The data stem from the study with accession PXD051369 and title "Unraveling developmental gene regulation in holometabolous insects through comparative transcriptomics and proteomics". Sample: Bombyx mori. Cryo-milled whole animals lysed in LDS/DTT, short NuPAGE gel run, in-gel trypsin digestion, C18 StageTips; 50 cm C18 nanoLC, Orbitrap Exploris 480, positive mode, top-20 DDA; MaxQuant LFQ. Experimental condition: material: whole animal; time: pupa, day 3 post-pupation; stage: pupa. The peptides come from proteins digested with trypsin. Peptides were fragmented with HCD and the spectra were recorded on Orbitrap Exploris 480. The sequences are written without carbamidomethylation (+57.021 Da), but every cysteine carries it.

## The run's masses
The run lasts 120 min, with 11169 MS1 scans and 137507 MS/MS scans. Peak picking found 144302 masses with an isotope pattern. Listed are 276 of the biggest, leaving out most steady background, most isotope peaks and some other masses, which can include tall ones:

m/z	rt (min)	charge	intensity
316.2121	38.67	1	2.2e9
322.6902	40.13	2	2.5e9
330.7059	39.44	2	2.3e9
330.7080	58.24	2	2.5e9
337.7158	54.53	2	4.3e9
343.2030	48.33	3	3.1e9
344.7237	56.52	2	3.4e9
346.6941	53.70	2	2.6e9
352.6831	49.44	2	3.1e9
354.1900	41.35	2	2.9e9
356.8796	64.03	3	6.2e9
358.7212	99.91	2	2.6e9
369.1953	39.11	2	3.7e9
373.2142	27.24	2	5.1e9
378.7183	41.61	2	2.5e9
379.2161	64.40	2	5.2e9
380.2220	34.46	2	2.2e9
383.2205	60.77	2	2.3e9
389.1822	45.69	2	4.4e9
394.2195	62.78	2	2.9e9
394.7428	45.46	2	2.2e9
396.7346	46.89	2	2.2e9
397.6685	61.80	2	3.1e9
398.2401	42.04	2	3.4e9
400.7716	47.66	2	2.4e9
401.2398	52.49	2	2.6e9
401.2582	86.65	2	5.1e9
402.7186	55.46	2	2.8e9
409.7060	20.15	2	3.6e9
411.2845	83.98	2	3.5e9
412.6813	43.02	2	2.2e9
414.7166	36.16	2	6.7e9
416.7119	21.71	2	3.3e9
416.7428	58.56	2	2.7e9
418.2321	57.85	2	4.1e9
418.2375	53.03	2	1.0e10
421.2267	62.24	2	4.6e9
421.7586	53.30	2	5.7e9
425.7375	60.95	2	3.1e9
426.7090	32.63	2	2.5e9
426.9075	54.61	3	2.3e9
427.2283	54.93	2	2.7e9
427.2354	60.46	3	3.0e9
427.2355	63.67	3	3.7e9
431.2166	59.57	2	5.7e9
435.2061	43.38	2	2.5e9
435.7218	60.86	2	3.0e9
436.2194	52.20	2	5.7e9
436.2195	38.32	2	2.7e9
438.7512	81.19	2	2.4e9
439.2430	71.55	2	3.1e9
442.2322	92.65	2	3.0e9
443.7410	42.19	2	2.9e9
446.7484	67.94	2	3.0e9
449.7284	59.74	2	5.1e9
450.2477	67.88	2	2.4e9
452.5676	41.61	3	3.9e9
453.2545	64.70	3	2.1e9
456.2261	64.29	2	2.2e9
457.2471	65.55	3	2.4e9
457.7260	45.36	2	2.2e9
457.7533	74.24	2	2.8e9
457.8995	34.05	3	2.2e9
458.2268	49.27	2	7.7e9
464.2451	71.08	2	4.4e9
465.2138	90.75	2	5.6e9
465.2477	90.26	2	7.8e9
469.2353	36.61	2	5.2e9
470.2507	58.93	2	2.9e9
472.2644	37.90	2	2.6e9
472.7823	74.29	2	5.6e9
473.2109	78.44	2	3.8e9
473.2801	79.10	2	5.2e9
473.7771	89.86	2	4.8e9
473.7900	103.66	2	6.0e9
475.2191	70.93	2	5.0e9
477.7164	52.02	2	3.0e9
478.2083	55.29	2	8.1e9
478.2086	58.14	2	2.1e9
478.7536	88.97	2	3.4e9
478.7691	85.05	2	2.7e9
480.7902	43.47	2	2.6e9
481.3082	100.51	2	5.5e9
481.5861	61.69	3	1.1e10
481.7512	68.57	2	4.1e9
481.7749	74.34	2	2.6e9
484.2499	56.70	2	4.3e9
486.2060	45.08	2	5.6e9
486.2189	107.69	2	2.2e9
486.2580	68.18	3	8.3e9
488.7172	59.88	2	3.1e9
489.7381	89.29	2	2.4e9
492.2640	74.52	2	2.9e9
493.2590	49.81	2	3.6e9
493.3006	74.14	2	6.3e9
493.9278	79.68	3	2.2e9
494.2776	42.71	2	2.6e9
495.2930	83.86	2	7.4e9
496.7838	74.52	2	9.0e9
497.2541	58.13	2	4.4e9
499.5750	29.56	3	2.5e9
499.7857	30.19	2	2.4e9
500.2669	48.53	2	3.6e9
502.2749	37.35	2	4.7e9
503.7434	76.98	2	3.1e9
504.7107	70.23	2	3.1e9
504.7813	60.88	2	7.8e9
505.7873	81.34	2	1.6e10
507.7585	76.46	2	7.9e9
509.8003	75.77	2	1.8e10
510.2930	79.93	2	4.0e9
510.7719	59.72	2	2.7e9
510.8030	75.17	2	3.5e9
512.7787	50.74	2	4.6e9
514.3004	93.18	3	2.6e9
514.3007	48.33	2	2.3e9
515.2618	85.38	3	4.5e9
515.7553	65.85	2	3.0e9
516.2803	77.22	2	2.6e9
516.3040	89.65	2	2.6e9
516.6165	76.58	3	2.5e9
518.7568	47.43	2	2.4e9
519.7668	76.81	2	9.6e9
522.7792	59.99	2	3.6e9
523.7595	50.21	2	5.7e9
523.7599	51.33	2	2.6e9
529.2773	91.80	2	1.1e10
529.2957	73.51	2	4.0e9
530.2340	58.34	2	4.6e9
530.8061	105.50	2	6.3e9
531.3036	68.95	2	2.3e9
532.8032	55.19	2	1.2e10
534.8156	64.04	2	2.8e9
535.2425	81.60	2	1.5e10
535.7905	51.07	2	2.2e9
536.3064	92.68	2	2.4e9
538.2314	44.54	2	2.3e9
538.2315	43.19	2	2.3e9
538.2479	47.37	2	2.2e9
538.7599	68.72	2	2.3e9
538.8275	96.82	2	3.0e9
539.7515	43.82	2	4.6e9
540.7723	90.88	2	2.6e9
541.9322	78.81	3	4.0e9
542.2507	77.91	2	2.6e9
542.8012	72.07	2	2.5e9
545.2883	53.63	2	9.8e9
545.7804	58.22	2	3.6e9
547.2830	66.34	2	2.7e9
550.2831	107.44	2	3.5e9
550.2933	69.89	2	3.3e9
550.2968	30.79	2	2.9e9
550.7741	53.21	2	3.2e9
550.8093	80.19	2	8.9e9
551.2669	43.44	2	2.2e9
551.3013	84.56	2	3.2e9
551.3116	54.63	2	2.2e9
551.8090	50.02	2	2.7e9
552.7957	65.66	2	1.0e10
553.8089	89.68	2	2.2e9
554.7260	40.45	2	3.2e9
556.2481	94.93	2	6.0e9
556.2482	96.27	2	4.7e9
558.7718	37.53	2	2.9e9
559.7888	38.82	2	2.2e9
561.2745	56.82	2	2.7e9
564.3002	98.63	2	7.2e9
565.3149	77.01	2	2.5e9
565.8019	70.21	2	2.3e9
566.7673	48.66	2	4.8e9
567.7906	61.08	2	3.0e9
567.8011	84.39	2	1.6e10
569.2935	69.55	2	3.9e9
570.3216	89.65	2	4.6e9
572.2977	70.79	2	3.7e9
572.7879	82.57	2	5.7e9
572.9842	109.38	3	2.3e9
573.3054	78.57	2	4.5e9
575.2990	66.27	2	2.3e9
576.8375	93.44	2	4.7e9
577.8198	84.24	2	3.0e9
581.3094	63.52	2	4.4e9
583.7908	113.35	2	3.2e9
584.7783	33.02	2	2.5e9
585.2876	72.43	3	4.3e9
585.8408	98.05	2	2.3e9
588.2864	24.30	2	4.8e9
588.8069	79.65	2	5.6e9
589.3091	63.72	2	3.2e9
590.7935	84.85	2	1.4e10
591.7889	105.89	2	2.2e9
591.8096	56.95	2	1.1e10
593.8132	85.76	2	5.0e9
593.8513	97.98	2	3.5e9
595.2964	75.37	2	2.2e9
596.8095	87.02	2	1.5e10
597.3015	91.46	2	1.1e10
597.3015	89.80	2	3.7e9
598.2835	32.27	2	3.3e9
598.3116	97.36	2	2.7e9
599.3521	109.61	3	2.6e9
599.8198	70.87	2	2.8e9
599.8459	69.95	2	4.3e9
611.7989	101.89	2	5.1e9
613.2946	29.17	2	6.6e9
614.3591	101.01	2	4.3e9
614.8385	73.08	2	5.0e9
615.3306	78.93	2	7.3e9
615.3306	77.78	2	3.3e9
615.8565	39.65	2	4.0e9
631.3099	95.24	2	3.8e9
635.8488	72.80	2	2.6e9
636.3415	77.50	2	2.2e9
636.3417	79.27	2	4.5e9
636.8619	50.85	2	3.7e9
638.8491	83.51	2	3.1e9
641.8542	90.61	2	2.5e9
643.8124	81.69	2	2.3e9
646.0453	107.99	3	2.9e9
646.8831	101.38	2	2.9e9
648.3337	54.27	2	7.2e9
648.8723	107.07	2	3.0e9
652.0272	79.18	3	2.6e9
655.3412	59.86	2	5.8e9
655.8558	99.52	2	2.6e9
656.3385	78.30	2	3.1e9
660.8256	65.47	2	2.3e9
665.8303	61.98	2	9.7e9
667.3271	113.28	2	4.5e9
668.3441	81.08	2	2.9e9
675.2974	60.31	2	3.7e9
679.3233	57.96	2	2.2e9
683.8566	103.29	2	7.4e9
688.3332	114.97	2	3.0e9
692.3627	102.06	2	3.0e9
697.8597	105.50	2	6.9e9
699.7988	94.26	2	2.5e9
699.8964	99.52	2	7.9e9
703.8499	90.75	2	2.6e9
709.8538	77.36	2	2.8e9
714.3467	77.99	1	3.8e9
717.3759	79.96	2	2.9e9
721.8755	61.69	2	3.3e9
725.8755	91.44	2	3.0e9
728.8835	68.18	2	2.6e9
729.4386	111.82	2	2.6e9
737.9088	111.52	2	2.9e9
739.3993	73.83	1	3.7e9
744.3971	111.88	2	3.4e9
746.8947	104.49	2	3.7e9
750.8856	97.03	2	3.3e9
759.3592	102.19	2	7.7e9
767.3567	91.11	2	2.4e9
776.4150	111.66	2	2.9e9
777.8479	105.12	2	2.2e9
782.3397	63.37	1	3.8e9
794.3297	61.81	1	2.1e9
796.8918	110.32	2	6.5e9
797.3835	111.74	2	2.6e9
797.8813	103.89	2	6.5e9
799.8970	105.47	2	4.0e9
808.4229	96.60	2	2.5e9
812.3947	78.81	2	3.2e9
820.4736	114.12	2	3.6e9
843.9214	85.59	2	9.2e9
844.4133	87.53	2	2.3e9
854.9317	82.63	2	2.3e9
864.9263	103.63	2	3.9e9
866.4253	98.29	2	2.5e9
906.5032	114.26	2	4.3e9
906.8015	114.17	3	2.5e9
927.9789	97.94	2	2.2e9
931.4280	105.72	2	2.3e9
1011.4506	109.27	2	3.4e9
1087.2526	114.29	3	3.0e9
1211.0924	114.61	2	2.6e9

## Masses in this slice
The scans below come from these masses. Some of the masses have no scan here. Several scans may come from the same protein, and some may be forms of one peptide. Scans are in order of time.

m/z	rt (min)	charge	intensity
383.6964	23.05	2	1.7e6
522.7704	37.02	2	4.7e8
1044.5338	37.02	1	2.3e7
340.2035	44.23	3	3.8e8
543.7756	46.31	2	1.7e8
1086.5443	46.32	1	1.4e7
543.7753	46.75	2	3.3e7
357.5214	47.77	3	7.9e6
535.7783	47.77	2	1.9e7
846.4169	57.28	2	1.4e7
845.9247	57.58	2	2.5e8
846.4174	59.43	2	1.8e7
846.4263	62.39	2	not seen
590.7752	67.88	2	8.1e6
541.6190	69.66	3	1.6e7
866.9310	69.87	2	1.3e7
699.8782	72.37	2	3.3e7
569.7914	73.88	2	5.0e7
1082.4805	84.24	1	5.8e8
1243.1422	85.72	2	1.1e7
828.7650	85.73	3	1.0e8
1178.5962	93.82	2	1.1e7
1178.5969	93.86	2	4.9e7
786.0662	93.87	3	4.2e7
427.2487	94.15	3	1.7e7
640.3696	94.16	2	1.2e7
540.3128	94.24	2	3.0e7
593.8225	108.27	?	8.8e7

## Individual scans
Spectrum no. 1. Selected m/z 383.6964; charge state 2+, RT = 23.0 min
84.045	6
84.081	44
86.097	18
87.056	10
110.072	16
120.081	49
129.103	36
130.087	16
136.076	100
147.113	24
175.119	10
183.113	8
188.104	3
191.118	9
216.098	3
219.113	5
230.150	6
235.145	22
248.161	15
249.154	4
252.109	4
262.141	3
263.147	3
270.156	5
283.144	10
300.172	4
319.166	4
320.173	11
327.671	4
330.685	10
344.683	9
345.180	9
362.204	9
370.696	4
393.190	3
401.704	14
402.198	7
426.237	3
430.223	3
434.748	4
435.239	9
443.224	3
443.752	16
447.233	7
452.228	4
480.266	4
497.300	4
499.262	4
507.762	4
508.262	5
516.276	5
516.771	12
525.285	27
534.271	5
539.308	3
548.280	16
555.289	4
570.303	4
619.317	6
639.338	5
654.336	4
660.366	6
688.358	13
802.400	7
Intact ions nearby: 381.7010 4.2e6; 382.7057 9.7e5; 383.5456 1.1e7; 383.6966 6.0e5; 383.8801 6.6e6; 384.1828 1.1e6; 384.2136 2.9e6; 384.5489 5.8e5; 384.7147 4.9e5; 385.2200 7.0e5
Putative peptide: FATGAGSR
Match probability: 0.98
Annotated peaks: 175.119 [y(1)], 447.233 [y(5)], 548.280 [y(6)], 619.317 [y(7)], 219.113 [b(2)], 191.118 [a(2)], 120.081 [imm. F]

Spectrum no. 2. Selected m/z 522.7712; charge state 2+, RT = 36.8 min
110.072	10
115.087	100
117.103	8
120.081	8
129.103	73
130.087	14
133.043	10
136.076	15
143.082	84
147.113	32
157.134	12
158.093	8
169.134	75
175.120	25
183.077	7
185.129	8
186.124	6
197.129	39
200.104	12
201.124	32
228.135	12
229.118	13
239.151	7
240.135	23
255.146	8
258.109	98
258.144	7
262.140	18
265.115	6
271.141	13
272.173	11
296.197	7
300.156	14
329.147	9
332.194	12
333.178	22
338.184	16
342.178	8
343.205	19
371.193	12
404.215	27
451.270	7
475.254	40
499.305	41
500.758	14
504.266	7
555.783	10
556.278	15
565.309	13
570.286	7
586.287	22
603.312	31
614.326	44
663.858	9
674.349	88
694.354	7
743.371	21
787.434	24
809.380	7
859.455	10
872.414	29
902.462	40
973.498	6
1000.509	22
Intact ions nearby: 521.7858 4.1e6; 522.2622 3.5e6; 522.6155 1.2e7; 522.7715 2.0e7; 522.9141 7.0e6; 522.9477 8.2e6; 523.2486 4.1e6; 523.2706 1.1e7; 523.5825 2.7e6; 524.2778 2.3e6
Putative peptide: AADLAQAAADK
Match probability: 0.99
Annotated peaks: 147.113 [y(1)], 262.140 [y(2)], 333.178 [y(3)], 404.215 [y(4)], 475.254 [y(5)], 603.312 [y(6)], 674.349 [y(7)], 787.434 [y(8)], 902.462 [y(9)], 973.498 [y(10)], 143.082 [b(2)], 258.109 [b(3)], 371.193 [b(4)], 570.286 [b(6)], 129.103 [y(1)-18], 130.087 [y(1)-17], 586.287 [y(6)-17], 694.354 [b(8)-18], 115.087 [a(2)], 157.134 [internal LA-28], 185.129 [internal LA], 200.104 [internal AQ], 201.124 [internal DL-28], 229.118 [internal DL], 271.141 [internal AQA], 300.156 [internal ADL], 329.147 [internal AAAD], 342.178 [internal AQAA]

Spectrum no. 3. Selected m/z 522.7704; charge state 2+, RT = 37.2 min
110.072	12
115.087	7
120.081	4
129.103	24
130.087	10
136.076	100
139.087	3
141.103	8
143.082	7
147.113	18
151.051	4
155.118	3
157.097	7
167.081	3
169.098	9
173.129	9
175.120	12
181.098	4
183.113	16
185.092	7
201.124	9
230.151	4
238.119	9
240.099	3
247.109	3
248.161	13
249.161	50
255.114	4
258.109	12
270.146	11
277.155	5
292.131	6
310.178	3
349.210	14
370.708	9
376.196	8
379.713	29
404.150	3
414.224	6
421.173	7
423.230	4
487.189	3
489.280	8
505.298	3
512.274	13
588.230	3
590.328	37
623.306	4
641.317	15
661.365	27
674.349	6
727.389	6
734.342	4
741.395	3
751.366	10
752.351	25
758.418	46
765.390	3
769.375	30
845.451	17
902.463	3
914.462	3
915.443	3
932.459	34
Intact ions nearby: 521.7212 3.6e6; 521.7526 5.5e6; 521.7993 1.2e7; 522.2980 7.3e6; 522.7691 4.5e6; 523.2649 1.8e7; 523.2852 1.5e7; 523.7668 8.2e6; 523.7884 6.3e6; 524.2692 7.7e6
Same precursor as scan 2 and at about the same time. Shared peaks include scan 2's b(2), b(3), y(1), y(7) and y(9).
Putative peptide: AADLAQAAADK
Match probability: 0.90
Annotated peaks: 147.113 [y(1)], 674.349 [y(7)], 902.463 [y(9)], 143.082 [b(2)], 258.109 [b(3)], 129.103 [y(1)-18], 130.087 [y(1)-17], 240.099 [b(3)-18], 765.390 [b(9)-18], 115.087 [a(2)]
Likely co-fragmented peptide: LYQEYTTK, 2+, precursor 523.26. Ions: 248.161 [y(2)], 277.155 [b(2)], 349.210 [y(3)], 512.274 [y(4)], 641.317 [y(5)], 769.375 [y(6)]

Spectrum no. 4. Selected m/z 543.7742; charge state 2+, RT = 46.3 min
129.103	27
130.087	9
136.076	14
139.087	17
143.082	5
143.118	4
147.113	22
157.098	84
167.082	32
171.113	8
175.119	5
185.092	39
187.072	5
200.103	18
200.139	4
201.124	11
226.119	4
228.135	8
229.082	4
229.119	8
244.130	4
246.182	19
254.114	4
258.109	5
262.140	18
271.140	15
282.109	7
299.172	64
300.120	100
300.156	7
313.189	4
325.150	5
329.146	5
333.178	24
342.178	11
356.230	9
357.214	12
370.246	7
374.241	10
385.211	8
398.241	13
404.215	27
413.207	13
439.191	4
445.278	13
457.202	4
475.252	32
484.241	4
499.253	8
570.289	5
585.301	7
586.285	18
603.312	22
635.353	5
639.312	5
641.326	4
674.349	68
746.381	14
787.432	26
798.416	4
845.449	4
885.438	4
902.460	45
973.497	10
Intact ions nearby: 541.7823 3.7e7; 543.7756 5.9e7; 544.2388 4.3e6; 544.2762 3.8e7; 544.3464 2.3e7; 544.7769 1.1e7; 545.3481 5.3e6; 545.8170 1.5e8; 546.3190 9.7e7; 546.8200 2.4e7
Relative to scan 2, the neutral mass is about 42.01 Da heavier. Shared peaks include scan 2's y(3), y(4), y(5), y(6), y(7), y(8), y(9) and y(10). Shifted by that mass: that scan's b(2) to 185.092, b(3) to 300.120, b(4) to 413.207.
Putative peptide: (ac)-AADLAQAAADK
Match probability: 0.85
Runners-up: anything else - 0.15
Annotated peaks: 147.113 [y(1)], 262.140 [y(2)], 333.178 [y(3)], 404.215 [y(4)], 475.252 [y(5)], 603.312 [y(6)], 674.349 [y(7)], 787.432 [y(8)], 902.460 [y(9)], 973.497 [y(10)], 185.092 [b(2)], 300.120 [b(3)], 413.207 [b(4)], 484.241 [b(5)], 129.103 [y(1)-18], 130.087 [y(1)-17], 244.130 [y(2)-18], 585.301 [y(6)-18], 586.285 [y(6)-17], 385.211 [y(8)-18^2], 885.438 [y(9)-17], 167.082 [b(2)-18], 282.109 [b(3)-18], 157.098 [a(2)], 143.082 [internal AA], 187.072 [internal AD], 200.103 [internal AQ], 201.124 [internal DL-28], 229.119 [internal DL], 258.109 [internal AAD], 271.140 [internal AQA], 300.156 [internal ADL], 313.189 [internal LAQ], 329.146 [internal AAAD], 342.178 [internal AQAA]

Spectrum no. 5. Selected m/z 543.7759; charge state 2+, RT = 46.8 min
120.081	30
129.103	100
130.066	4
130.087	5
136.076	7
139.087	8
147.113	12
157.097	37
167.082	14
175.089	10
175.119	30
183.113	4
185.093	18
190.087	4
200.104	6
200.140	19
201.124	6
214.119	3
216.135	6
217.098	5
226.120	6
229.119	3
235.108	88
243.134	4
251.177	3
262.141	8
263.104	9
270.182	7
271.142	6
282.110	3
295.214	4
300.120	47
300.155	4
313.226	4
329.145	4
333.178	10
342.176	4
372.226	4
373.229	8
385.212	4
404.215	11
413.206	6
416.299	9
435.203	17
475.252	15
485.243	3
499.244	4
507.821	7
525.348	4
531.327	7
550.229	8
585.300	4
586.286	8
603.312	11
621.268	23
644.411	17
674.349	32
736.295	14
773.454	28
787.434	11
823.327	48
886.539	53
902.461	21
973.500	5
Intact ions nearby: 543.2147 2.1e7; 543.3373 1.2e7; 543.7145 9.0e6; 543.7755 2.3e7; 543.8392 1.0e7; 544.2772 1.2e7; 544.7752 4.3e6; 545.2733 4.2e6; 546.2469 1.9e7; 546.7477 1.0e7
Same precursor as scan 4. Shared peaks include that scan's y(3), y(4), y(5), y(6), y(7), y(8), y(9) and y(10).
Putative peptide: (ac)-AADLAQAAADK
Match probability: 0.85
Runners-up: anything else - 0.15
Annotated peaks: 147.113 [y(1)], 262.141 [y(2)], 333.178 [y(3)], 404.215 [y(4)], 475.252 [y(5)], 603.312 [y(6)], 674.349 [y(7)], 787.434 [y(8)], 902.461 [y(9)], 973.500 [y(10)], 185.093 [b(2)], 300.120 [b(3)], 413.206 [b(4)], 129.103 [y(1)-18], 130.087 [y(1)-17], 585.300 [y(6)-18], 586.286 [y(6)-17], 385.212 [y(8)-18^2], 167.082 [b(2)-18], 282.110 [b(3)-18], 157.097 [a(2)], 214.119 [internal AAA], 271.142 [internal AQA], 300.155 [internal ADL], 329.145 [internal AAAD], 342.176 [internal AQAA]

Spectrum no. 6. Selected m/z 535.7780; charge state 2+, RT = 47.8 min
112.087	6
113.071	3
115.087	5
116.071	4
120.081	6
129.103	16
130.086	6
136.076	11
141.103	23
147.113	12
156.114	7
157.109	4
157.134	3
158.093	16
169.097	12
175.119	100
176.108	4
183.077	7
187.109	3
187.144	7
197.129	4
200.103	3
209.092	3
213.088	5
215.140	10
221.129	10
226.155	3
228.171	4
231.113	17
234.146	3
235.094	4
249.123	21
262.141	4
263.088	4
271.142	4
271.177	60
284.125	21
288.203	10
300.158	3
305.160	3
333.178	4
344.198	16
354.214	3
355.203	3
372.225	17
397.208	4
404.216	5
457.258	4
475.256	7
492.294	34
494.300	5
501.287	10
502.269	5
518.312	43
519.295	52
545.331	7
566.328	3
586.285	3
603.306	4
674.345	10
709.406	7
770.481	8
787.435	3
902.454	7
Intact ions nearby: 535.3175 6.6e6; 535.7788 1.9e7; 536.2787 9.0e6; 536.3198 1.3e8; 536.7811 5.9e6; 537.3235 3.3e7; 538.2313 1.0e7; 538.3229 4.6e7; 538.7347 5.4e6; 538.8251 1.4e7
Relative to scan 2, the neutral mass is about 26.01 Da heavier. The peaks in common include that scan's y(2), y(3), y(4), y(5), y(6), y(7), y(8) and y(9). Shifted by that mass: that scan's b(2) to 169.097, b(3) to 284.125, b(4) to 397.208.
Putative peptide: (+26)-AADLAQAAADK
Match probability: 0.85
Runners-up: anything else - 0.15
Annotated peaks: 147.113 [y(1)], 262.141 [y(2)], 333.178 [y(3)], 404.216 [y(4)], 475.256 [y(5)], 603.306 [y(6)], 674.345 [y(7)], 787.435 [y(8)], 902.454 [y(9)], 169.097 [b(2)], 284.125 [b(3)], 397.208 [b(4)], 129.103 [y(1)-18], 130.086 [y(1)-17], 586.285 [y(6)-17], 141.103 [a(2)]

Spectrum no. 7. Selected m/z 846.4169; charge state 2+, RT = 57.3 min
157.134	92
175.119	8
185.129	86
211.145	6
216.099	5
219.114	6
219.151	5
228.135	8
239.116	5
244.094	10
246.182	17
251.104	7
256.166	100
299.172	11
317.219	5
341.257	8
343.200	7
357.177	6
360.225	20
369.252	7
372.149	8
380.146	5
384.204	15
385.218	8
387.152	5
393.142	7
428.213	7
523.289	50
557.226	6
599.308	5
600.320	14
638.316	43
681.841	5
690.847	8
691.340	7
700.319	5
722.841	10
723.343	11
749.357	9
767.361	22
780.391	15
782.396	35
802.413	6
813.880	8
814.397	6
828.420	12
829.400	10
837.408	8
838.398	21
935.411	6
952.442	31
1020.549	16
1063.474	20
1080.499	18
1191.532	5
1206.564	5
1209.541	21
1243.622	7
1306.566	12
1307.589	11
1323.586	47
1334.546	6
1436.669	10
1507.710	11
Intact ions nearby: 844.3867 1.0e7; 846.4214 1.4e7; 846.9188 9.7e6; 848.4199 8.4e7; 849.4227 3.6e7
Putative peptide: AIAINEQNAEN(deam)YNVK
Match probability: 0.99
Annotated peaks: 246.182 [y(2)], 360.225 [y(3)], 523.289 [y(4)], 638.316 [y(5)], 767.361 [y(6)], 838.398 [y(7)], 952.442 [y(8)], 1080.499 [y(9)], 1209.541 [y(10)], 1323.586 [y(11)], 1436.669 [y(12)], 1507.710 [y(13)], 185.129 [b(2)], 256.166 [b(3)], 369.252 [b(4)], 343.200 [y(3)-17], 935.411 [y(8)-17], 1063.474 [y(9)-17], 1191.532 [y(10)-18], 1306.566 [y(11)-17], 157.134 [a(2)], 341.257 [a(4)], 837.408 [precursor-18^2], 216.099 [internal NE-28], 228.135 [internal IN], 244.094 [internal NE], 299.172 [internal AIN], 357.177 [internal INE], 393.142 [internal N(deam)YN], 428.213 [internal AINE]

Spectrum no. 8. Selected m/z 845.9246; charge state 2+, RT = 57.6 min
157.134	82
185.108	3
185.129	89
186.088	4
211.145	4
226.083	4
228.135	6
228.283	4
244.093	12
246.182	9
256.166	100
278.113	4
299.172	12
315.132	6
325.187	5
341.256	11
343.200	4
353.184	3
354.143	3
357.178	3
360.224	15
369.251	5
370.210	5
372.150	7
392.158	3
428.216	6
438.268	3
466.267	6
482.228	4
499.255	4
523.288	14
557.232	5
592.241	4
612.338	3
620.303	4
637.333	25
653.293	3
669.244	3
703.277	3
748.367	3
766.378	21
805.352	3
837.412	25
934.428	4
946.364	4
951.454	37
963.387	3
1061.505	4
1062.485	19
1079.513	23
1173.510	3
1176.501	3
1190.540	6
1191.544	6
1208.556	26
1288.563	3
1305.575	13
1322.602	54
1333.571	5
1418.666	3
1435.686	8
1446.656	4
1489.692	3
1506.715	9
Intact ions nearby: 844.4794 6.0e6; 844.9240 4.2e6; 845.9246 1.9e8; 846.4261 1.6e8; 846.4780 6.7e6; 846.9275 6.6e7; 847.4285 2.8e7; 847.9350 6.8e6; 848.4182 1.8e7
Against scan 7, this peptide measures about 0.98 Da lighter. The peaks in common include that scan's b(2), b(3), b(4), y(2), y(3) and y(4). Moved by the same mass: scan 7's y(5) to 637.333, y(6) to 766.378, y(7) to 837.412, y(8) to 951.454, y(9) to 1079.513.
Putative peptide: AIAINEQNAENYNVK
Match probability: 0.99
Annotated peaks: 246.182 [y(2)], 360.224 [y(3)], 523.288 [y(4)], 637.333 [y(5)], 766.378 [y(6)], 837.412 [y(7)], 951.454 [y(8)], 1079.513 [y(9)], 1208.556 [y(10)], 1322.602 [y(11)], 1435.686 [y(12)], 1506.715 [y(13)], 185.129 [b(2)], 256.166 [b(3)], 369.251 [b(4)], 612.338 [b(6)], 343.200 [y(3)-17], 620.303 [y(5)-17], 748.367 [y(6)-18], 934.428 [y(8)-17], 1061.505 [y(9)-18], 1062.485 [y(9)-17], 1190.540 [y(10)-18], 1305.575 [y(11)-17], 653.293 [y(11)-17^2], 1418.666 [y(12)-17], 1489.692 [y(13)-17], 466.267 [b(5)-17], 157.134 [a(2)], 341.256 [a(4)], 186.088 [internal NA], 226.083 [internal NE-18], 228.135 [internal IN], 244.093 [internal NE], 278.113 [internal NY], 299.172 [internal AIN], 315.132 [internal NAE], 354.143 [internal NEQ-18], 357.178 [internal INE], 372.150 [internal NEQ], 392.158 [internal NYN], 428.216 [internal AINE], 1191.544 [y(10)-18 iso1]

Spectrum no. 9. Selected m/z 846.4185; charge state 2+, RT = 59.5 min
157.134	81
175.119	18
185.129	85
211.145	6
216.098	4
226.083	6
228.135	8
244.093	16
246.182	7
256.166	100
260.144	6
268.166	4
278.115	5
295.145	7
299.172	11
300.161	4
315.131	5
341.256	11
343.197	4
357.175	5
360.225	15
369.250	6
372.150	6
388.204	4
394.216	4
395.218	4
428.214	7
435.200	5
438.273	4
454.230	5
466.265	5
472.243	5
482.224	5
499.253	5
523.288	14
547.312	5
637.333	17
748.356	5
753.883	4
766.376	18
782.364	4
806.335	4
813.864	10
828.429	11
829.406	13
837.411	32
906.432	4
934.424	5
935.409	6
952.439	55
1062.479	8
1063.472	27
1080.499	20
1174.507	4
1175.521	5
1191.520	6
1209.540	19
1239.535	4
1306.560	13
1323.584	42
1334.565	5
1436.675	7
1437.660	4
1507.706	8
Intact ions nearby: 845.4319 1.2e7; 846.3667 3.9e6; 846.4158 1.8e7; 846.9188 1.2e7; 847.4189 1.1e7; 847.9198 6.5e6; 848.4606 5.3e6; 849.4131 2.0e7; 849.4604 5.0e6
The same precursor as scan 7, but 2 min later. A modification may sit on another residue here, which would move the fragments between the two sites. Recurring here: scan 7's y(3), y(4), y(8), y(9), y(10), y(11), y(12) and y(13).
Putative peptide: AIAINEQN(deam)AENYNVK
Match probability: 0.99
Annotated peaks: 246.182 [y(2)], 360.225 [y(3)], 523.288 [y(4)], 637.333 [y(5)], 766.376 [y(6)], 837.411 [y(7)], 952.439 [y(8)], 1080.499 [y(9)], 1209.540 [y(10)], 1323.584 [y(11)], 1436.675 [y(12)], 1507.706 [y(13)], 185.129 [b(2)], 256.166 [b(3)], 369.250 [b(4)], 343.197 [y(3)-17], 934.424 [y(8)-18], 935.409 [y(8)-17], 1062.479 [y(9)-18], 1063.472 [y(9)-17], 1191.520 [y(10)-18], 1306.560 [y(11)-17], 466.265 [b(5)-17], 157.134 [a(2)], 341.256 [a(4)], 216.098 [internal NE-28], 226.083 [internal NE-18], 228.135 [internal IN], 244.093 [internal NE], 278.115 [internal NY], 299.172 [internal AIN], 315.131 [internal QN(deam)A], 357.175 [internal INE], 372.150 [internal NEQ], 428.214 [internal AINE]

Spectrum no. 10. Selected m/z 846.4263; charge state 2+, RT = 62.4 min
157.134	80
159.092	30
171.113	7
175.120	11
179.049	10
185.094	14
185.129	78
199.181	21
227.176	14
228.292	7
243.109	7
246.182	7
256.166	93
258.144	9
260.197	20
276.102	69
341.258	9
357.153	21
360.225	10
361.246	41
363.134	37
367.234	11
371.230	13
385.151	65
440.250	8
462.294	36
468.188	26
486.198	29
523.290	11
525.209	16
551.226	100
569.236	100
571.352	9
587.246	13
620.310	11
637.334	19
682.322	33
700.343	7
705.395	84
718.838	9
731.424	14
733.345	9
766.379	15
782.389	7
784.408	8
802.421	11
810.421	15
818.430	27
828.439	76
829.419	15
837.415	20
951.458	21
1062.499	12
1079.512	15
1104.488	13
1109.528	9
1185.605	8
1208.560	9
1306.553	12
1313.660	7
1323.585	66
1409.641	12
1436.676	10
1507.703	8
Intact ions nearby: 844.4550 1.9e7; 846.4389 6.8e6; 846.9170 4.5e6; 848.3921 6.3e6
Same precursor as scan 9, but 3 min later. A modification may sit on another residue here, which would move the fragments between the two sites. Shared peaks include scan 9's y(3), y(4), y(5), y(6), y(7), y(11), y(12) and y(13).
Putative peptide: AIAIN(deam)EQNAENYNVK
Match probability: 0.90
Annotated peaks: 246.182 [y(2)], 360.225 [y(3)], 523.290 [y(4)], 637.334 [y(5)], 766.379 [y(6)], 837.415 [y(7)], 951.458 [y(8)], 1079.512 [y(9)], 1208.560 [y(10)], 1323.585 [y(11)], 1436.676 [y(12)], 718.838 [y(12)^2], 1507.703 [y(13)], 185.129 [b(2)], 256.166 [b(3)], 620.310 [y(5)-17], 1062.499 [y(9)-17], 1306.553 [y(11)-17], 157.134 [a(2)]

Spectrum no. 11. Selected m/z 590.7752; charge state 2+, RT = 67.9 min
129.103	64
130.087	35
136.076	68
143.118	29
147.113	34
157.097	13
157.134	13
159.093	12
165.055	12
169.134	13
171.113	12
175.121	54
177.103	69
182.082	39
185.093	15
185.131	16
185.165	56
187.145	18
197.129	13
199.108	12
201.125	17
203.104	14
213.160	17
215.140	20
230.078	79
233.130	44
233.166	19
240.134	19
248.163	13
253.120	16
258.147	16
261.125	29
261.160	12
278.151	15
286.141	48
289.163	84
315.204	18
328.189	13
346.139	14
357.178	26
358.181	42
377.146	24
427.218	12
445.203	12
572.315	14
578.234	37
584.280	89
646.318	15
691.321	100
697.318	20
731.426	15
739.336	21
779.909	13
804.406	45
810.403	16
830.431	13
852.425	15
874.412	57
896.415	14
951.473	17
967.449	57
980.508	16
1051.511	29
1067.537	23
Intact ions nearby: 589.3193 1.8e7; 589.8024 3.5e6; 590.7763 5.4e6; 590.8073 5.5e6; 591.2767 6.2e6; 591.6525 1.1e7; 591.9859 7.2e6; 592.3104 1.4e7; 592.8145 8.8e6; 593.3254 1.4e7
Putative peptide: DNFILCQDR
Match probability: 0.90
Annotated peaks: 175.121 [y(1)], 578.234 [y(4)], 691.321 [y(5)], 804.406 [y(6)], 951.473 [y(7)], 230.078 [b(2)], 377.146 [b(3)]

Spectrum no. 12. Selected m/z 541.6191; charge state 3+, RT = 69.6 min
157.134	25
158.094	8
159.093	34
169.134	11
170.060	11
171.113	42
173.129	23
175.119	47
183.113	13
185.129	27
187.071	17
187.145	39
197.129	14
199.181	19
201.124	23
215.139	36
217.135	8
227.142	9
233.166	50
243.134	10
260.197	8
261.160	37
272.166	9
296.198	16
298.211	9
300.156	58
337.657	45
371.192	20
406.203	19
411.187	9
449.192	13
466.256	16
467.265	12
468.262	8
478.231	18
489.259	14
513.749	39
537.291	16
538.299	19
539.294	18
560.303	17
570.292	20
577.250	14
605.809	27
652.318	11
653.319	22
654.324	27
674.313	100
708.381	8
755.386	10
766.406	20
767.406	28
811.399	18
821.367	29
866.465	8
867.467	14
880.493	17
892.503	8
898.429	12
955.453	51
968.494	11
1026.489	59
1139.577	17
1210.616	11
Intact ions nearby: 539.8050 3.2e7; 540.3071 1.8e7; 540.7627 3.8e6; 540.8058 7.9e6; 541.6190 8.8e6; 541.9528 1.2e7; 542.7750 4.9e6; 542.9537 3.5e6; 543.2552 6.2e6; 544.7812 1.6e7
Putative peptide: IGELALAGSHNAGAWR
Match probability: 0.99
Annotated peaks: 175.119 [y(1)], 489.259 [y(4)], 811.399 [y(7)], 406.203 [y(7)^2], 898.429 [y(8)], 955.453 [y(9)], 478.231 [y(9)^2], 1026.489 [y(10)], 513.749 [y(10)^2], 1139.577 [y(11)], 570.292 [y(11)^2], 1210.616 [y(12)], 605.809 [y(12)^2], 755.386 [y(15)^2], 171.113 [b(2)], 300.156 [b(3)], 158.094 [y(1)-17], 466.256 [b(10)-18^2], 298.211 [internal LAL], 371.192 [internal GELA], 159.093 [imm. W]

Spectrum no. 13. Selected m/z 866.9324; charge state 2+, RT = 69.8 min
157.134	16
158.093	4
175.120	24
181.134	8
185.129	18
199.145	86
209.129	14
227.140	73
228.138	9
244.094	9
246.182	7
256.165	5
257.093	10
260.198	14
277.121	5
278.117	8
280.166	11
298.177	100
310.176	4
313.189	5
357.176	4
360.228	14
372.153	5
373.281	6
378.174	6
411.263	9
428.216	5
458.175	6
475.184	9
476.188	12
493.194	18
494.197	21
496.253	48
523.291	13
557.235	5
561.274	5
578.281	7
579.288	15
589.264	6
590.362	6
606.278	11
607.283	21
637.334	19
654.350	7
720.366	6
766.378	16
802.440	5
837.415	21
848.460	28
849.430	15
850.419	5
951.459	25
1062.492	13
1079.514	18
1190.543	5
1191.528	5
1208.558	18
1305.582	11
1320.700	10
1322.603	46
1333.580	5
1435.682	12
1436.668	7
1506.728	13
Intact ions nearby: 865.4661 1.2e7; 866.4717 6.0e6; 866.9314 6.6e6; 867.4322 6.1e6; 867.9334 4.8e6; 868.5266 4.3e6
Relative to scan 8, the neutral mass is about 42.02 Da heavier. Shared peaks include scan 8's y(6), y(7), y(8), y(9), y(10), y(11), y(12) and y(13). Shifted by that mass: that scan's b(2) to 227.140, b(3) to 298.177, b(4) to 411.263, b(6) to 654.350.
Putative peptide: (ac)-AIAINEQNAENYNVK
Match probability: 0.80
Runners-up: anything else - 0.20
Annotated peaks: 246.182 [y(2)], 360.228 [y(3)], 523.291 [y(4)], 637.334 [y(5)], 766.378 [y(6)], 837.415 [y(7)], 951.459 [y(8)], 1079.514 [y(9)], 1208.558 [y(10)], 1322.603 [y(11)], 1435.682 [y(12)], 1506.728 [y(13)], 227.140 [b(2)], 298.177 [b(3)], 411.263 [b(4)], 654.350 [b(6)], 1062.492 [y(9)-17], 1190.543 [y(10)-18], 1191.528 [y(10)-17], 1305.582 [y(11)-17], 209.129 [b(2)-18], 280.166 [b(3)-18], 199.145 [a(2)], 157.134 [internal IA-28], 185.129 [internal IA], 244.094 [internal NE], 278.117 [internal NY], 357.176 [internal INE], 372.153 [internal NEQ], 428.216 [internal AINE]

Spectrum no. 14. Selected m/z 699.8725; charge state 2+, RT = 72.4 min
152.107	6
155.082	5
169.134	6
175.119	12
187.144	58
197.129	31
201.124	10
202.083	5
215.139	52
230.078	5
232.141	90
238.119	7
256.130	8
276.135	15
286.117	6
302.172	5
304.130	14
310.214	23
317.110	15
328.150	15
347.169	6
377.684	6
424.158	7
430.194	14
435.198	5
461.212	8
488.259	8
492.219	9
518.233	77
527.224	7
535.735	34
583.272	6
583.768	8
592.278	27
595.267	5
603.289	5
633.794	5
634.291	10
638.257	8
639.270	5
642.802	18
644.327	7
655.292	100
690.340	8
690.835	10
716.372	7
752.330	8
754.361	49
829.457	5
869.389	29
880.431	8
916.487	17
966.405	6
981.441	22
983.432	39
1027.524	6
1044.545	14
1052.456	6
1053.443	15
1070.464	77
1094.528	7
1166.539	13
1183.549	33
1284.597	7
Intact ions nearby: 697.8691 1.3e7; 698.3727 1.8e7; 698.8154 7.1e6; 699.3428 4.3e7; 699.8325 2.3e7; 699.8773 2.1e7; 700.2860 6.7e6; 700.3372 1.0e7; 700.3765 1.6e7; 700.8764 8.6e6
Putative peptide: GPTVQSLIDANQR
Match probability: 0.90
Annotated peaks: 175.119 [y(1)], 488.259 [y(4)], 603.289 [y(5)], 716.372 [y(6)], 829.457 [y(7)], 916.487 [y(8)], 1044.545 [y(9)], 155.082 [b(2)], 256.130 [b(3)], 1027.524 [y(9)-17], 238.119 [b(3)-18]

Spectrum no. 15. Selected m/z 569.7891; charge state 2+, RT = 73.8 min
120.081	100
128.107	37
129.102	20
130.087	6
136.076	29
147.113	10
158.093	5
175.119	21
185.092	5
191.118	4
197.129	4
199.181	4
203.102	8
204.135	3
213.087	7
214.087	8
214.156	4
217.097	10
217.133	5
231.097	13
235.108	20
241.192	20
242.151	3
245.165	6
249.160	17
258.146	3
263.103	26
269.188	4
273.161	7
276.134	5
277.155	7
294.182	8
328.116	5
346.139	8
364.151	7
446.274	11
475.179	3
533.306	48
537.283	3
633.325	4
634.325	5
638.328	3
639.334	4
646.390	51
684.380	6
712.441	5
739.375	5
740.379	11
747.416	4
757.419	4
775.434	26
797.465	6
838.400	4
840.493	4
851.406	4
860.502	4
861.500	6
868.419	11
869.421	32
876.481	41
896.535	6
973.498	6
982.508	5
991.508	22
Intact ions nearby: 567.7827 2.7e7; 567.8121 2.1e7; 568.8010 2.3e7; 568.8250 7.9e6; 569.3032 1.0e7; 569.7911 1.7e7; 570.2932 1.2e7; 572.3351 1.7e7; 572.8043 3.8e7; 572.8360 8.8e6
Putative peptide: FDTELSSLAR
Match probability: 0.99
Annotated peaks: 175.119 [y(1)], 446.274 [y(4)], 533.306 [y(5)], 646.390 [y(6)], 775.434 [y(7)], 876.481 [y(8)], 991.508 [y(9)], 263.103 [b(2)], 364.151 [b(3)], 158.093 [y(1)-17], 757.419 [y(7)-18], 973.498 [y(9)-18], 346.139 [b(3)-18], 475.179 [b(4)-18], 235.108 [a(2)], 203.102 [internal TE-28], 213.087 [internal TE-18], 231.097 [internal TE], 120.081 [imm. F]

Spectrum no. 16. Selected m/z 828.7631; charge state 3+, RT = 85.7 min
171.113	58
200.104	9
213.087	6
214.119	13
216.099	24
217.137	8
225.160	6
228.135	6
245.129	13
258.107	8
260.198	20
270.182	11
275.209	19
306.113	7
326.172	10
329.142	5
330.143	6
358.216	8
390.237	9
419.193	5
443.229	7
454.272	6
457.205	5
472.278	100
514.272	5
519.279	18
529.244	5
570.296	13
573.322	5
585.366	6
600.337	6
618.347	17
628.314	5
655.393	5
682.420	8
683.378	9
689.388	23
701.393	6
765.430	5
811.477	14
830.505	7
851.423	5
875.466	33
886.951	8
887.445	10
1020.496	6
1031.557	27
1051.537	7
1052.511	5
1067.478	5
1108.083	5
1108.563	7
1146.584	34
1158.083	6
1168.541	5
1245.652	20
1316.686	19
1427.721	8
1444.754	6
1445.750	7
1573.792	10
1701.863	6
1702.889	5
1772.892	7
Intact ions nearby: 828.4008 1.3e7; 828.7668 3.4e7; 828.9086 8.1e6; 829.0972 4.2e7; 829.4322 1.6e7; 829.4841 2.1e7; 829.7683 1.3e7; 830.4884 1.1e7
Putative peptide: AVVNTNLAQEQAVDGVWAVEDKK
Match probability: 0.99
Annotated peaks: 275.209 [y(2)], 390.237 [y(3)], 519.279 [y(4)], 618.347 [y(5)], 689.388 [y(6)], 875.466 [y(7)], 1031.557 [y(9)], 1146.584 [y(10)], 1245.652 [y(11)], 1316.686 [y(12)], 1444.754 [y(13)], 1573.792 [y(14)], 1701.863 [y(15)], 851.423 [y(15)^2], 1772.892 [y(16)], 886.951 [y(16)^2], 171.113 [b(2)], 270.182 [b(3)], 600.337 [y(5)-18], 1427.721 [y(13)-17], 765.430 [b(8)-18], 200.104 [internal AQ], 214.119 [internal VN], 216.099 [internal NT], 228.135 [internal NL], 330.143 [internal NTN], 443.229 [internal NTNL], 457.205 [internal AQEQ], 887.445 [y(16)^2 iso1], 1445.750 [y(13) iso1]

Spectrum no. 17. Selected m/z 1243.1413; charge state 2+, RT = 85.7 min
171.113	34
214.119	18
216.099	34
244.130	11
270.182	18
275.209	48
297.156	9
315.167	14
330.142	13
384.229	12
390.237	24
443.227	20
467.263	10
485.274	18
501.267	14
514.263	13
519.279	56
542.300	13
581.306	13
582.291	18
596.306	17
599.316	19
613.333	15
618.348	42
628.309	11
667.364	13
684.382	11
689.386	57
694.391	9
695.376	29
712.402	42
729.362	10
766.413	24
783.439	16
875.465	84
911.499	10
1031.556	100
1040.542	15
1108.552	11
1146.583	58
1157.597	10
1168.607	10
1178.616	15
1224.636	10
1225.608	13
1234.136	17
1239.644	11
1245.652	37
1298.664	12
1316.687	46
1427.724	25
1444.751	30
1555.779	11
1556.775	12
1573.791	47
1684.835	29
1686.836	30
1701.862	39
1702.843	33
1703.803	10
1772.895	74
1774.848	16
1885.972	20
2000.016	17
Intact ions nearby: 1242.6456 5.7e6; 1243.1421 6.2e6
Putative peptide: AVVNTNLAQEQAVDGVWAVEDKK picked at isotope +1
Match probability: 0.99
Annotated peaks: 275.209 [y(2)], 390.237 [y(3)], 519.279 [y(4)], 618.348 [y(5)], 689.386 [y(6)], 875.465 [y(7)], 1031.556 [y(9)], 1146.583 [y(10)], 1245.652 [y(11)], 1316.687 [y(12)], 1444.751 [y(13)], 1573.791 [y(14)], 1701.862 [y(15)], 1772.895 [y(16)], 1885.972 [y(17)], 2000.016 [y(18)], 1157.597 [y(21)^2], 171.113 [b(2)], 270.182 [b(3)], 384.229 [b(4)], 485.274 [b(5)], 599.316 [b(6)], 712.402 [b(7)], 783.439 [b(8)], 911.499 [b(9)], 1040.542 [b(10)], 1168.607 [b(11)], 1239.644 [b(12)], 501.267 [y(4)-18], 1427.724 [y(13)-17], 1555.779 [y(14)-18], 1556.775 [y(14)-17], 1684.835 [y(15)-17], 467.263 [b(5)-18], 581.306 [b(6)-18], 582.291 [b(6)-17], 694.391 [b(7)-18], 695.376 [b(7)-17], 766.413 [b(8)-17], 1234.136 [precursor-17^2], 214.119 [internal VN], 216.099 [internal NT], 244.130 [internal DK], 297.156 [internal VNT-18], 315.167 [internal VNT], 330.142 [internal NTN], 443.227 [internal NTNL]

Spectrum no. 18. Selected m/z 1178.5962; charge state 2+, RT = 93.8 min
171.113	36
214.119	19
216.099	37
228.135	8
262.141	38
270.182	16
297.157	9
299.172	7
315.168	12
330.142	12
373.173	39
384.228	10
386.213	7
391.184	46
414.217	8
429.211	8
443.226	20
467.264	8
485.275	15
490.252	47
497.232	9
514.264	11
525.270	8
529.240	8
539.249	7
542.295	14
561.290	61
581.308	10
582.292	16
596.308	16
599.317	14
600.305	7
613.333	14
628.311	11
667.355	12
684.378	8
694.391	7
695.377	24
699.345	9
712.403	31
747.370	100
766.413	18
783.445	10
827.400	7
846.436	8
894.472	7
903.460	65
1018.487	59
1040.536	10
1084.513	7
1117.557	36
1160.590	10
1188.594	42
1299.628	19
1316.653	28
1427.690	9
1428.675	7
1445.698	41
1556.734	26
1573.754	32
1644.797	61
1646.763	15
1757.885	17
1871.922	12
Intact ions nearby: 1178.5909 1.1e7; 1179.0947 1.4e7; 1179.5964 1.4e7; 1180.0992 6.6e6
Compared with scan 16, the neutral mass is about 128.09 Da lighter. The peaks in common include that scan's b(2) and b(3). Shifted by that mass: scan 16's y(3) to 262.141 (y(2) here), y(4) to 391.184 (y(3) here), y(5) to 490.252 (y(4) here), y(6) to 561.290 (y(5) here), y(7) to 747.370 (y(6) here).
Putative peptide: AVVNTNLAQEQAVDGVWAVEDK
Match probability: 0.99
Annotated peaks: 262.141 [y(2)], 391.184 [y(3)], 490.252 [y(4)], 561.290 [y(5)], 747.370 [y(6)], 846.436 [y(7)], 903.460 [y(8)], 1018.487 [y(9)], 1117.557 [y(10)], 1188.594 [y(11)], 1316.653 [y(12)], 1445.698 [y(13)], 1573.754 [y(14)], 1644.797 [y(15)], 1757.885 [y(16)], 1871.922 [y(17)], 171.113 [b(2)], 270.182 [b(3)], 384.228 [b(4)], 485.275 [b(5)], 599.317 [b(6)], 712.403 [b(7)], 783.445 [b(8)], 1040.536 [b(10)], 373.173 [y(3)-18], 1299.628 [y(12)-17], 1427.690 [y(13)-18], 1428.675 [y(13)-17], 1556.734 [y(14)-17], 467.264 [b(5)-18], 581.308 [b(6)-18], 582.292 [b(6)-17], 694.391 [b(7)-18], 695.377 [b(7)-17], 766.413 [b(8)-17], 894.472 [b(9)-17], 214.119 [internal VN], 216.099 [internal NT], 228.135 [internal NL], 297.157 [internal VNT-18], 299.172 [internal NLA], 315.168 [internal VNT], 330.142 [internal NTN], 414.217 [internal GVWA], 429.211 [internal VNTN], 443.226 [internal NTNL]

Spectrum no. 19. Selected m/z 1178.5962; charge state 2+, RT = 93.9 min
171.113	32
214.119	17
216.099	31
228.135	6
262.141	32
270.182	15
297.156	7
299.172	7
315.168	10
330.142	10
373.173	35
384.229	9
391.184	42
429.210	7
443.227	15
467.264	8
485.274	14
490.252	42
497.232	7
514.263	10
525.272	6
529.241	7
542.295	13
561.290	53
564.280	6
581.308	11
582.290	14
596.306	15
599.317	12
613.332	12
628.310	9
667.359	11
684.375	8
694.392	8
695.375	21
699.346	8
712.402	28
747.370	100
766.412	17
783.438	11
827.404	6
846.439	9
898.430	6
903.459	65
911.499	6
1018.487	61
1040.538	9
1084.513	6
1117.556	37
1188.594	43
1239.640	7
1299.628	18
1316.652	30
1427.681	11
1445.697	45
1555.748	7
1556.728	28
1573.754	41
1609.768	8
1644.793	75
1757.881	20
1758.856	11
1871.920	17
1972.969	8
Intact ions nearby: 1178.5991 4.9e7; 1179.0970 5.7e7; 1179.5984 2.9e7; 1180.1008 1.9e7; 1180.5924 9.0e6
Same precursor as scan 18 and at about the same time. The peaks in common include scan 18's y(10), y(11), y(12), y(13), y(14), y(15), y(16) and y(17).
Putative peptide: AVVNTNLAQEQAVDGVWAVEDK
Match probability: 0.99
Annotated peaks: 262.141 [y(2)], 391.184 [y(3)], 490.252 [y(4)], 561.290 [y(5)], 747.370 [y(6)], 846.439 [y(7)], 903.459 [y(8)], 1018.487 [y(9)], 1117.556 [y(10)], 1188.594 [y(11)], 1316.652 [y(12)], 1445.697 [y(13)], 1573.754 [y(14)], 1644.793 [y(15)], 1757.881 [y(16)], 1871.920 [y(17)], 1972.969 [y(18)], 171.113 [b(2)], 270.182 [b(3)], 384.229 [b(4)], 485.274 [b(5)], 599.317 [b(6)], 712.402 [b(7)], 783.438 [b(8)], 911.499 [b(9)], 1040.538 [b(10)], 1239.640 [b(12)], 373.173 [y(3)-18], 1299.628 [y(12)-17], 1427.681 [y(13)-18], 1555.748 [y(14)-18], 1556.728 [y(14)-17], 467.264 [b(5)-18], 581.308 [b(6)-18], 582.290 [b(6)-17], 694.392 [b(7)-18], 695.375 [b(7)-17], 766.412 [b(8)-17], 214.119 [internal VN], 216.099 [internal NT], 228.135 [internal NL], 297.156 [internal VNT-18], 299.172 [internal NLA], 315.168 [internal VNT], 330.142 [internal NTN], 429.210 [internal VNTN], 443.227 [internal NTNL]

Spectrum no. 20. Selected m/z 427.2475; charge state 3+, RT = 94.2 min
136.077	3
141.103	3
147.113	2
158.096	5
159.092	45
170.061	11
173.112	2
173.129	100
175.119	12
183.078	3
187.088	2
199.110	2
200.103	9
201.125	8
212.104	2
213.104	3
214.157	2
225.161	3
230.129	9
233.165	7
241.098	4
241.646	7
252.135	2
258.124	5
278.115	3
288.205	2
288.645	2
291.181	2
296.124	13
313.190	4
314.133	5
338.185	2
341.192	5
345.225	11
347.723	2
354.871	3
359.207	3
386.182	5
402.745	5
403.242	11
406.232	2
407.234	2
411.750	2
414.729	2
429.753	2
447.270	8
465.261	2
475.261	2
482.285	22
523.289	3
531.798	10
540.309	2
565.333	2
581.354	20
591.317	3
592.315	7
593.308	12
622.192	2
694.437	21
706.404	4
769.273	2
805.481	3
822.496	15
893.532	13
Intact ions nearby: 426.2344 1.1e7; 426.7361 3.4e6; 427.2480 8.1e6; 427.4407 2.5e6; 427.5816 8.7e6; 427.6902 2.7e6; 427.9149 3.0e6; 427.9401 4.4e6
Putative peptide: SIWAQLVHGIR
Match probability: 0.99
Annotated peaks: 175.119 [y(1)], 288.205 [y(2)], 345.225 [y(3)], 482.285 [y(4)], 241.646 [y(4)^2], 581.354 [y(5)], 291.181 [y(5)^2], 694.437 [y(6)], 347.723 [y(6)^2], 822.496 [y(7)], 411.750 [y(7)^2], 893.532 [y(8)], 447.270 [y(8)^2], 540.309 [y(9)^2], 201.125 [b(2)], 465.261 [y(4)-17], 403.242 [y(7)-17^2], 531.798 [y(9)-17^2], 173.129 [a(2)], 359.207 [a(3)], 200.103 [internal AQ], 230.129 [internal WA-28], 258.124 [internal WA], 313.190 [internal AQL], 386.182 [internal WAQ], 159.092 [imm. W]

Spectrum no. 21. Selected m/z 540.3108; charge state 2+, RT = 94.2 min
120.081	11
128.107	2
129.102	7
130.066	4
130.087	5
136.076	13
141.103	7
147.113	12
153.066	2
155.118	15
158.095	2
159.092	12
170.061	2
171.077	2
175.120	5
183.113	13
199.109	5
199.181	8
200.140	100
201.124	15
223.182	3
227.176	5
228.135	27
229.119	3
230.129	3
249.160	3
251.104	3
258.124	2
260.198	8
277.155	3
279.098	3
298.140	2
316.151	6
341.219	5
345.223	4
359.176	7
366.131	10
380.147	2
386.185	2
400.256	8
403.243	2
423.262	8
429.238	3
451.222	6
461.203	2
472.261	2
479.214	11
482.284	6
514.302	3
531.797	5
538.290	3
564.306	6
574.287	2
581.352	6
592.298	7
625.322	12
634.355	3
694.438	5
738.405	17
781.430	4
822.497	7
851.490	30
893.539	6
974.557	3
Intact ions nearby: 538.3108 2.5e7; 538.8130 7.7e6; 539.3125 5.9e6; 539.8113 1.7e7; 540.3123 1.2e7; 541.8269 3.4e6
Against scan 20, this peptide measures about 200.11 Da lighter. The peaks in common include scan 20's y(1), y(3), y(4), y(5), y(6), y(7) and y(8).
Putative peptide: WAQLVHGIR
Match probability: 0.90
Annotated peaks: 175.120 [y(1)], 345.223 [y(3)], 482.284 [y(4)], 581.352 [y(5)], 694.438 [y(6)], 822.497 [y(7)], 893.539 [y(8)], 258.124 [b(2)], 386.185 [b(3)], 158.095 [y(1)-17], 403.243 [y(7)-17^2], 230.129 [a(2)], 531.797 [precursor-17^2], 159.092 [imm. W]
Likely co-fragmented peptide: NILLSDYLK, 2+, precursor 539.81. Ions: 147.113 [y(1)], 228.135 [b(2)], 260.198 [y(2)], 341.219 [b(3)], 423.262 [y(3)], 538.290 [y(4)], 625.322 [y(5)], 738.405 [y(6)], 851.490 [y(7)]

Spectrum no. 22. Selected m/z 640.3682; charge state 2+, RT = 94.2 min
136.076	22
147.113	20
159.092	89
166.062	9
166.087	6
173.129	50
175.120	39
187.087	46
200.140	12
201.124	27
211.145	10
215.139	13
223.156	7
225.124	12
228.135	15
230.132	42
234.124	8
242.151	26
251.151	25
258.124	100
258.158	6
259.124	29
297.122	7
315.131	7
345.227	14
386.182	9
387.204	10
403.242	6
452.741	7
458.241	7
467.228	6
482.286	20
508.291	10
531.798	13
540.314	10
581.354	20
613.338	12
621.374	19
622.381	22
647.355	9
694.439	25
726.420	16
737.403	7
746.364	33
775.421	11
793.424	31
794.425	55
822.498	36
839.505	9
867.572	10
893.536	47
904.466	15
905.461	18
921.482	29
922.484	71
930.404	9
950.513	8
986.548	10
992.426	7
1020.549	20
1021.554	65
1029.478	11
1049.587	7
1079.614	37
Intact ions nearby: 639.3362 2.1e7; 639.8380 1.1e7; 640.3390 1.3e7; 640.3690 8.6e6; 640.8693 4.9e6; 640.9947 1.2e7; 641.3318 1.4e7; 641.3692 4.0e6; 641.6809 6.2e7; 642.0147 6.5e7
The same neutral mass as scan 20, in a different charge state and at about the same time. Shared peaks include scan 20's y(1), y(3), y(4), y(5), y(6), y(7), y(8) and y(9)^2.
Putative peptide: SIWAQLVHGIR
Match probability: 0.99
Annotated peaks: 175.120 [y(1)], 345.227 [y(3)], 482.286 [y(4)], 581.354 [y(5)], 694.439 [y(6)], 822.498 [y(7)], 893.536 [y(8)], 1079.614 [y(9)], 540.314 [y(9)^2], 201.124 [b(2)], 387.204 [b(3)], 458.241 [b(4)], 403.242 [y(7)-17^2], 531.798 [y(9)-17^2], 173.129 [a(2)], 386.182 [internal WAQ], 159.092 [imm. W]

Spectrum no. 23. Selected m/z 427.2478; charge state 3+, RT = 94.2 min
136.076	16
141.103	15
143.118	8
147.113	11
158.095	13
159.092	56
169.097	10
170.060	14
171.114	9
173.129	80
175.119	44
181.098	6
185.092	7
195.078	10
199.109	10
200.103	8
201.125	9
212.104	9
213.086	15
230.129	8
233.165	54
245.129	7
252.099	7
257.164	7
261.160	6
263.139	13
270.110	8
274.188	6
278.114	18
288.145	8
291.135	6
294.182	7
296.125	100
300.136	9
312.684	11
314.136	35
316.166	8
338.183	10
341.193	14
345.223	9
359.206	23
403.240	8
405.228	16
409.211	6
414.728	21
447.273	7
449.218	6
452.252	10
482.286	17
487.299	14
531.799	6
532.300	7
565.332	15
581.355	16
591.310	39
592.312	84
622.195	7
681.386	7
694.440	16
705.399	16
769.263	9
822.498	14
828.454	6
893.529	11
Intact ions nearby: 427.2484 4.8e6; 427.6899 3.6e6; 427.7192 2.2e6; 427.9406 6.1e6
Same neutral mass as scan 22, at another charge and at about the same time. Shared peaks include that scan's b(2), y(1), y(3), y(4), y(5), y(6), y(7) and y(8).
Putative peptide: SIWAQLVHGIR
Match probability: 0.99
Annotated peaks: 175.119 [y(1)], 345.223 [y(3)], 482.286 [y(4)], 581.355 [y(5)], 694.440 [y(6)], 822.498 [y(7)], 893.529 [y(8)], 447.273 [y(8)^2], 201.125 [b(2)], 158.095 [y(1)-17], 403.240 [y(7)-17^2], 531.799 [y(9)-17^2], 173.129 [a(2)], 359.206 [a(3)], 159.092 [imm. W], 532.300 [y(9)-17^2 iso1]

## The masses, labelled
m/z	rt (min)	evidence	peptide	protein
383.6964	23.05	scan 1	FATGAGSR	PI-PLC X domain-containing protein 1 (A0A8R2DQ90)
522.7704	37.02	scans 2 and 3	AADLAQAAADK	BmorCPH3
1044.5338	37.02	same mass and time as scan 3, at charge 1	AADLAQAAADK	BmorCPH3
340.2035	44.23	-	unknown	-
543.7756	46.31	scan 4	(ac)-AADLAQAAADK	BmorCPH3
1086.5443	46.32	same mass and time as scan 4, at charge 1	(ac)-AADLAQAAADK	BmorCPH3
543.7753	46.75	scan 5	(ac)-AADLAQAAADK	BmorCPH3
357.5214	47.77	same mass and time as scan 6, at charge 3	(+26)-AADLAQAAADK	BmorCPH3
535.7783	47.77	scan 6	(+26)-AADLAQAAADK	BmorCPH3
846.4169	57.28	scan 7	AIAINEQNAEN(deam)YNVK	BmorCPH3
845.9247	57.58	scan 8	AIAINEQNAENYNVK	BmorCPH3
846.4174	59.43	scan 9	AIAINEQN(deam)AENYNVK	BmorCPH3
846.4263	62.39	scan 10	AIAIN(deam)EQNAENYNVK	BmorCPH3
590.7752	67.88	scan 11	DNFILCQDR	PI-PLC X domain-containing protein 1 (A0A8R2DQ90)
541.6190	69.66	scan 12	IGELALAGSHNAGAWR	PI-PLC X domain-containing protein 1 (A0A8R2DQ90)
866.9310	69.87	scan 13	(ac)-AIAINEQNAENYNVK (uncertain)	BmorCPH3, if the peptide is right
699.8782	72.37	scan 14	GPTVQSLIDANQR	PI-PLC X domain-containing protein 1 (A0A8R2DQ90)
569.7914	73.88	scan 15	FDTELSSLAR	PI-PLC X domain-containing protein 1 (A0A8R2DQ90)
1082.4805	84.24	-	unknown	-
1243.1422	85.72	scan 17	AVVNTNLAQEQAVDGVWAVEDKK picked at isotope +1	BmorCPH3
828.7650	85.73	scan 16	AVVNTNLAQEQAVDGVWAVEDKK	BmorCPH3
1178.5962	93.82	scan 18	AVVNTNLAQEQAVDGVWAVEDK	BmorCPH3
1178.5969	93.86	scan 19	AVVNTNLAQEQAVDGVWAVEDK	BmorCPH3
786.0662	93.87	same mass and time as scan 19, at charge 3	AVVNTNLAQEQAVDGVWAVEDK	BmorCPH3
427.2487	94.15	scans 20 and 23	SIWAQLVHGIR	PI-PLC X domain-containing protein 1 (A0A8R2DQ90)
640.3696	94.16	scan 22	SIWAQLVHGIR	PI-PLC X domain-containing protein 1 (A0A8R2DQ90)
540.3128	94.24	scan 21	WAQLVHGIR	PI-PLC X domain-containing protein 1 (A0A8R2DQ90)
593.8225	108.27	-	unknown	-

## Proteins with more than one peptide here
- Scans 1, 11, 12, 14, 15, 20, 21, 22 and 23: 7 peptides of PI-PLC X domain-containing protein 1 (101743953, A0A8R2DQ90). These scans cover residues 188-233 and 326-346 of its 472 residues.
- Scans 2, 3, 4, 5, 6, 7, 8, 9, 10, 16, 17, 18 and 19: 4 peptides of Putative cuticle protein (BmorCPH3, C0H6F9). These scans cover residues 56-104 of its 280 residues. Scan 13 may belong here too.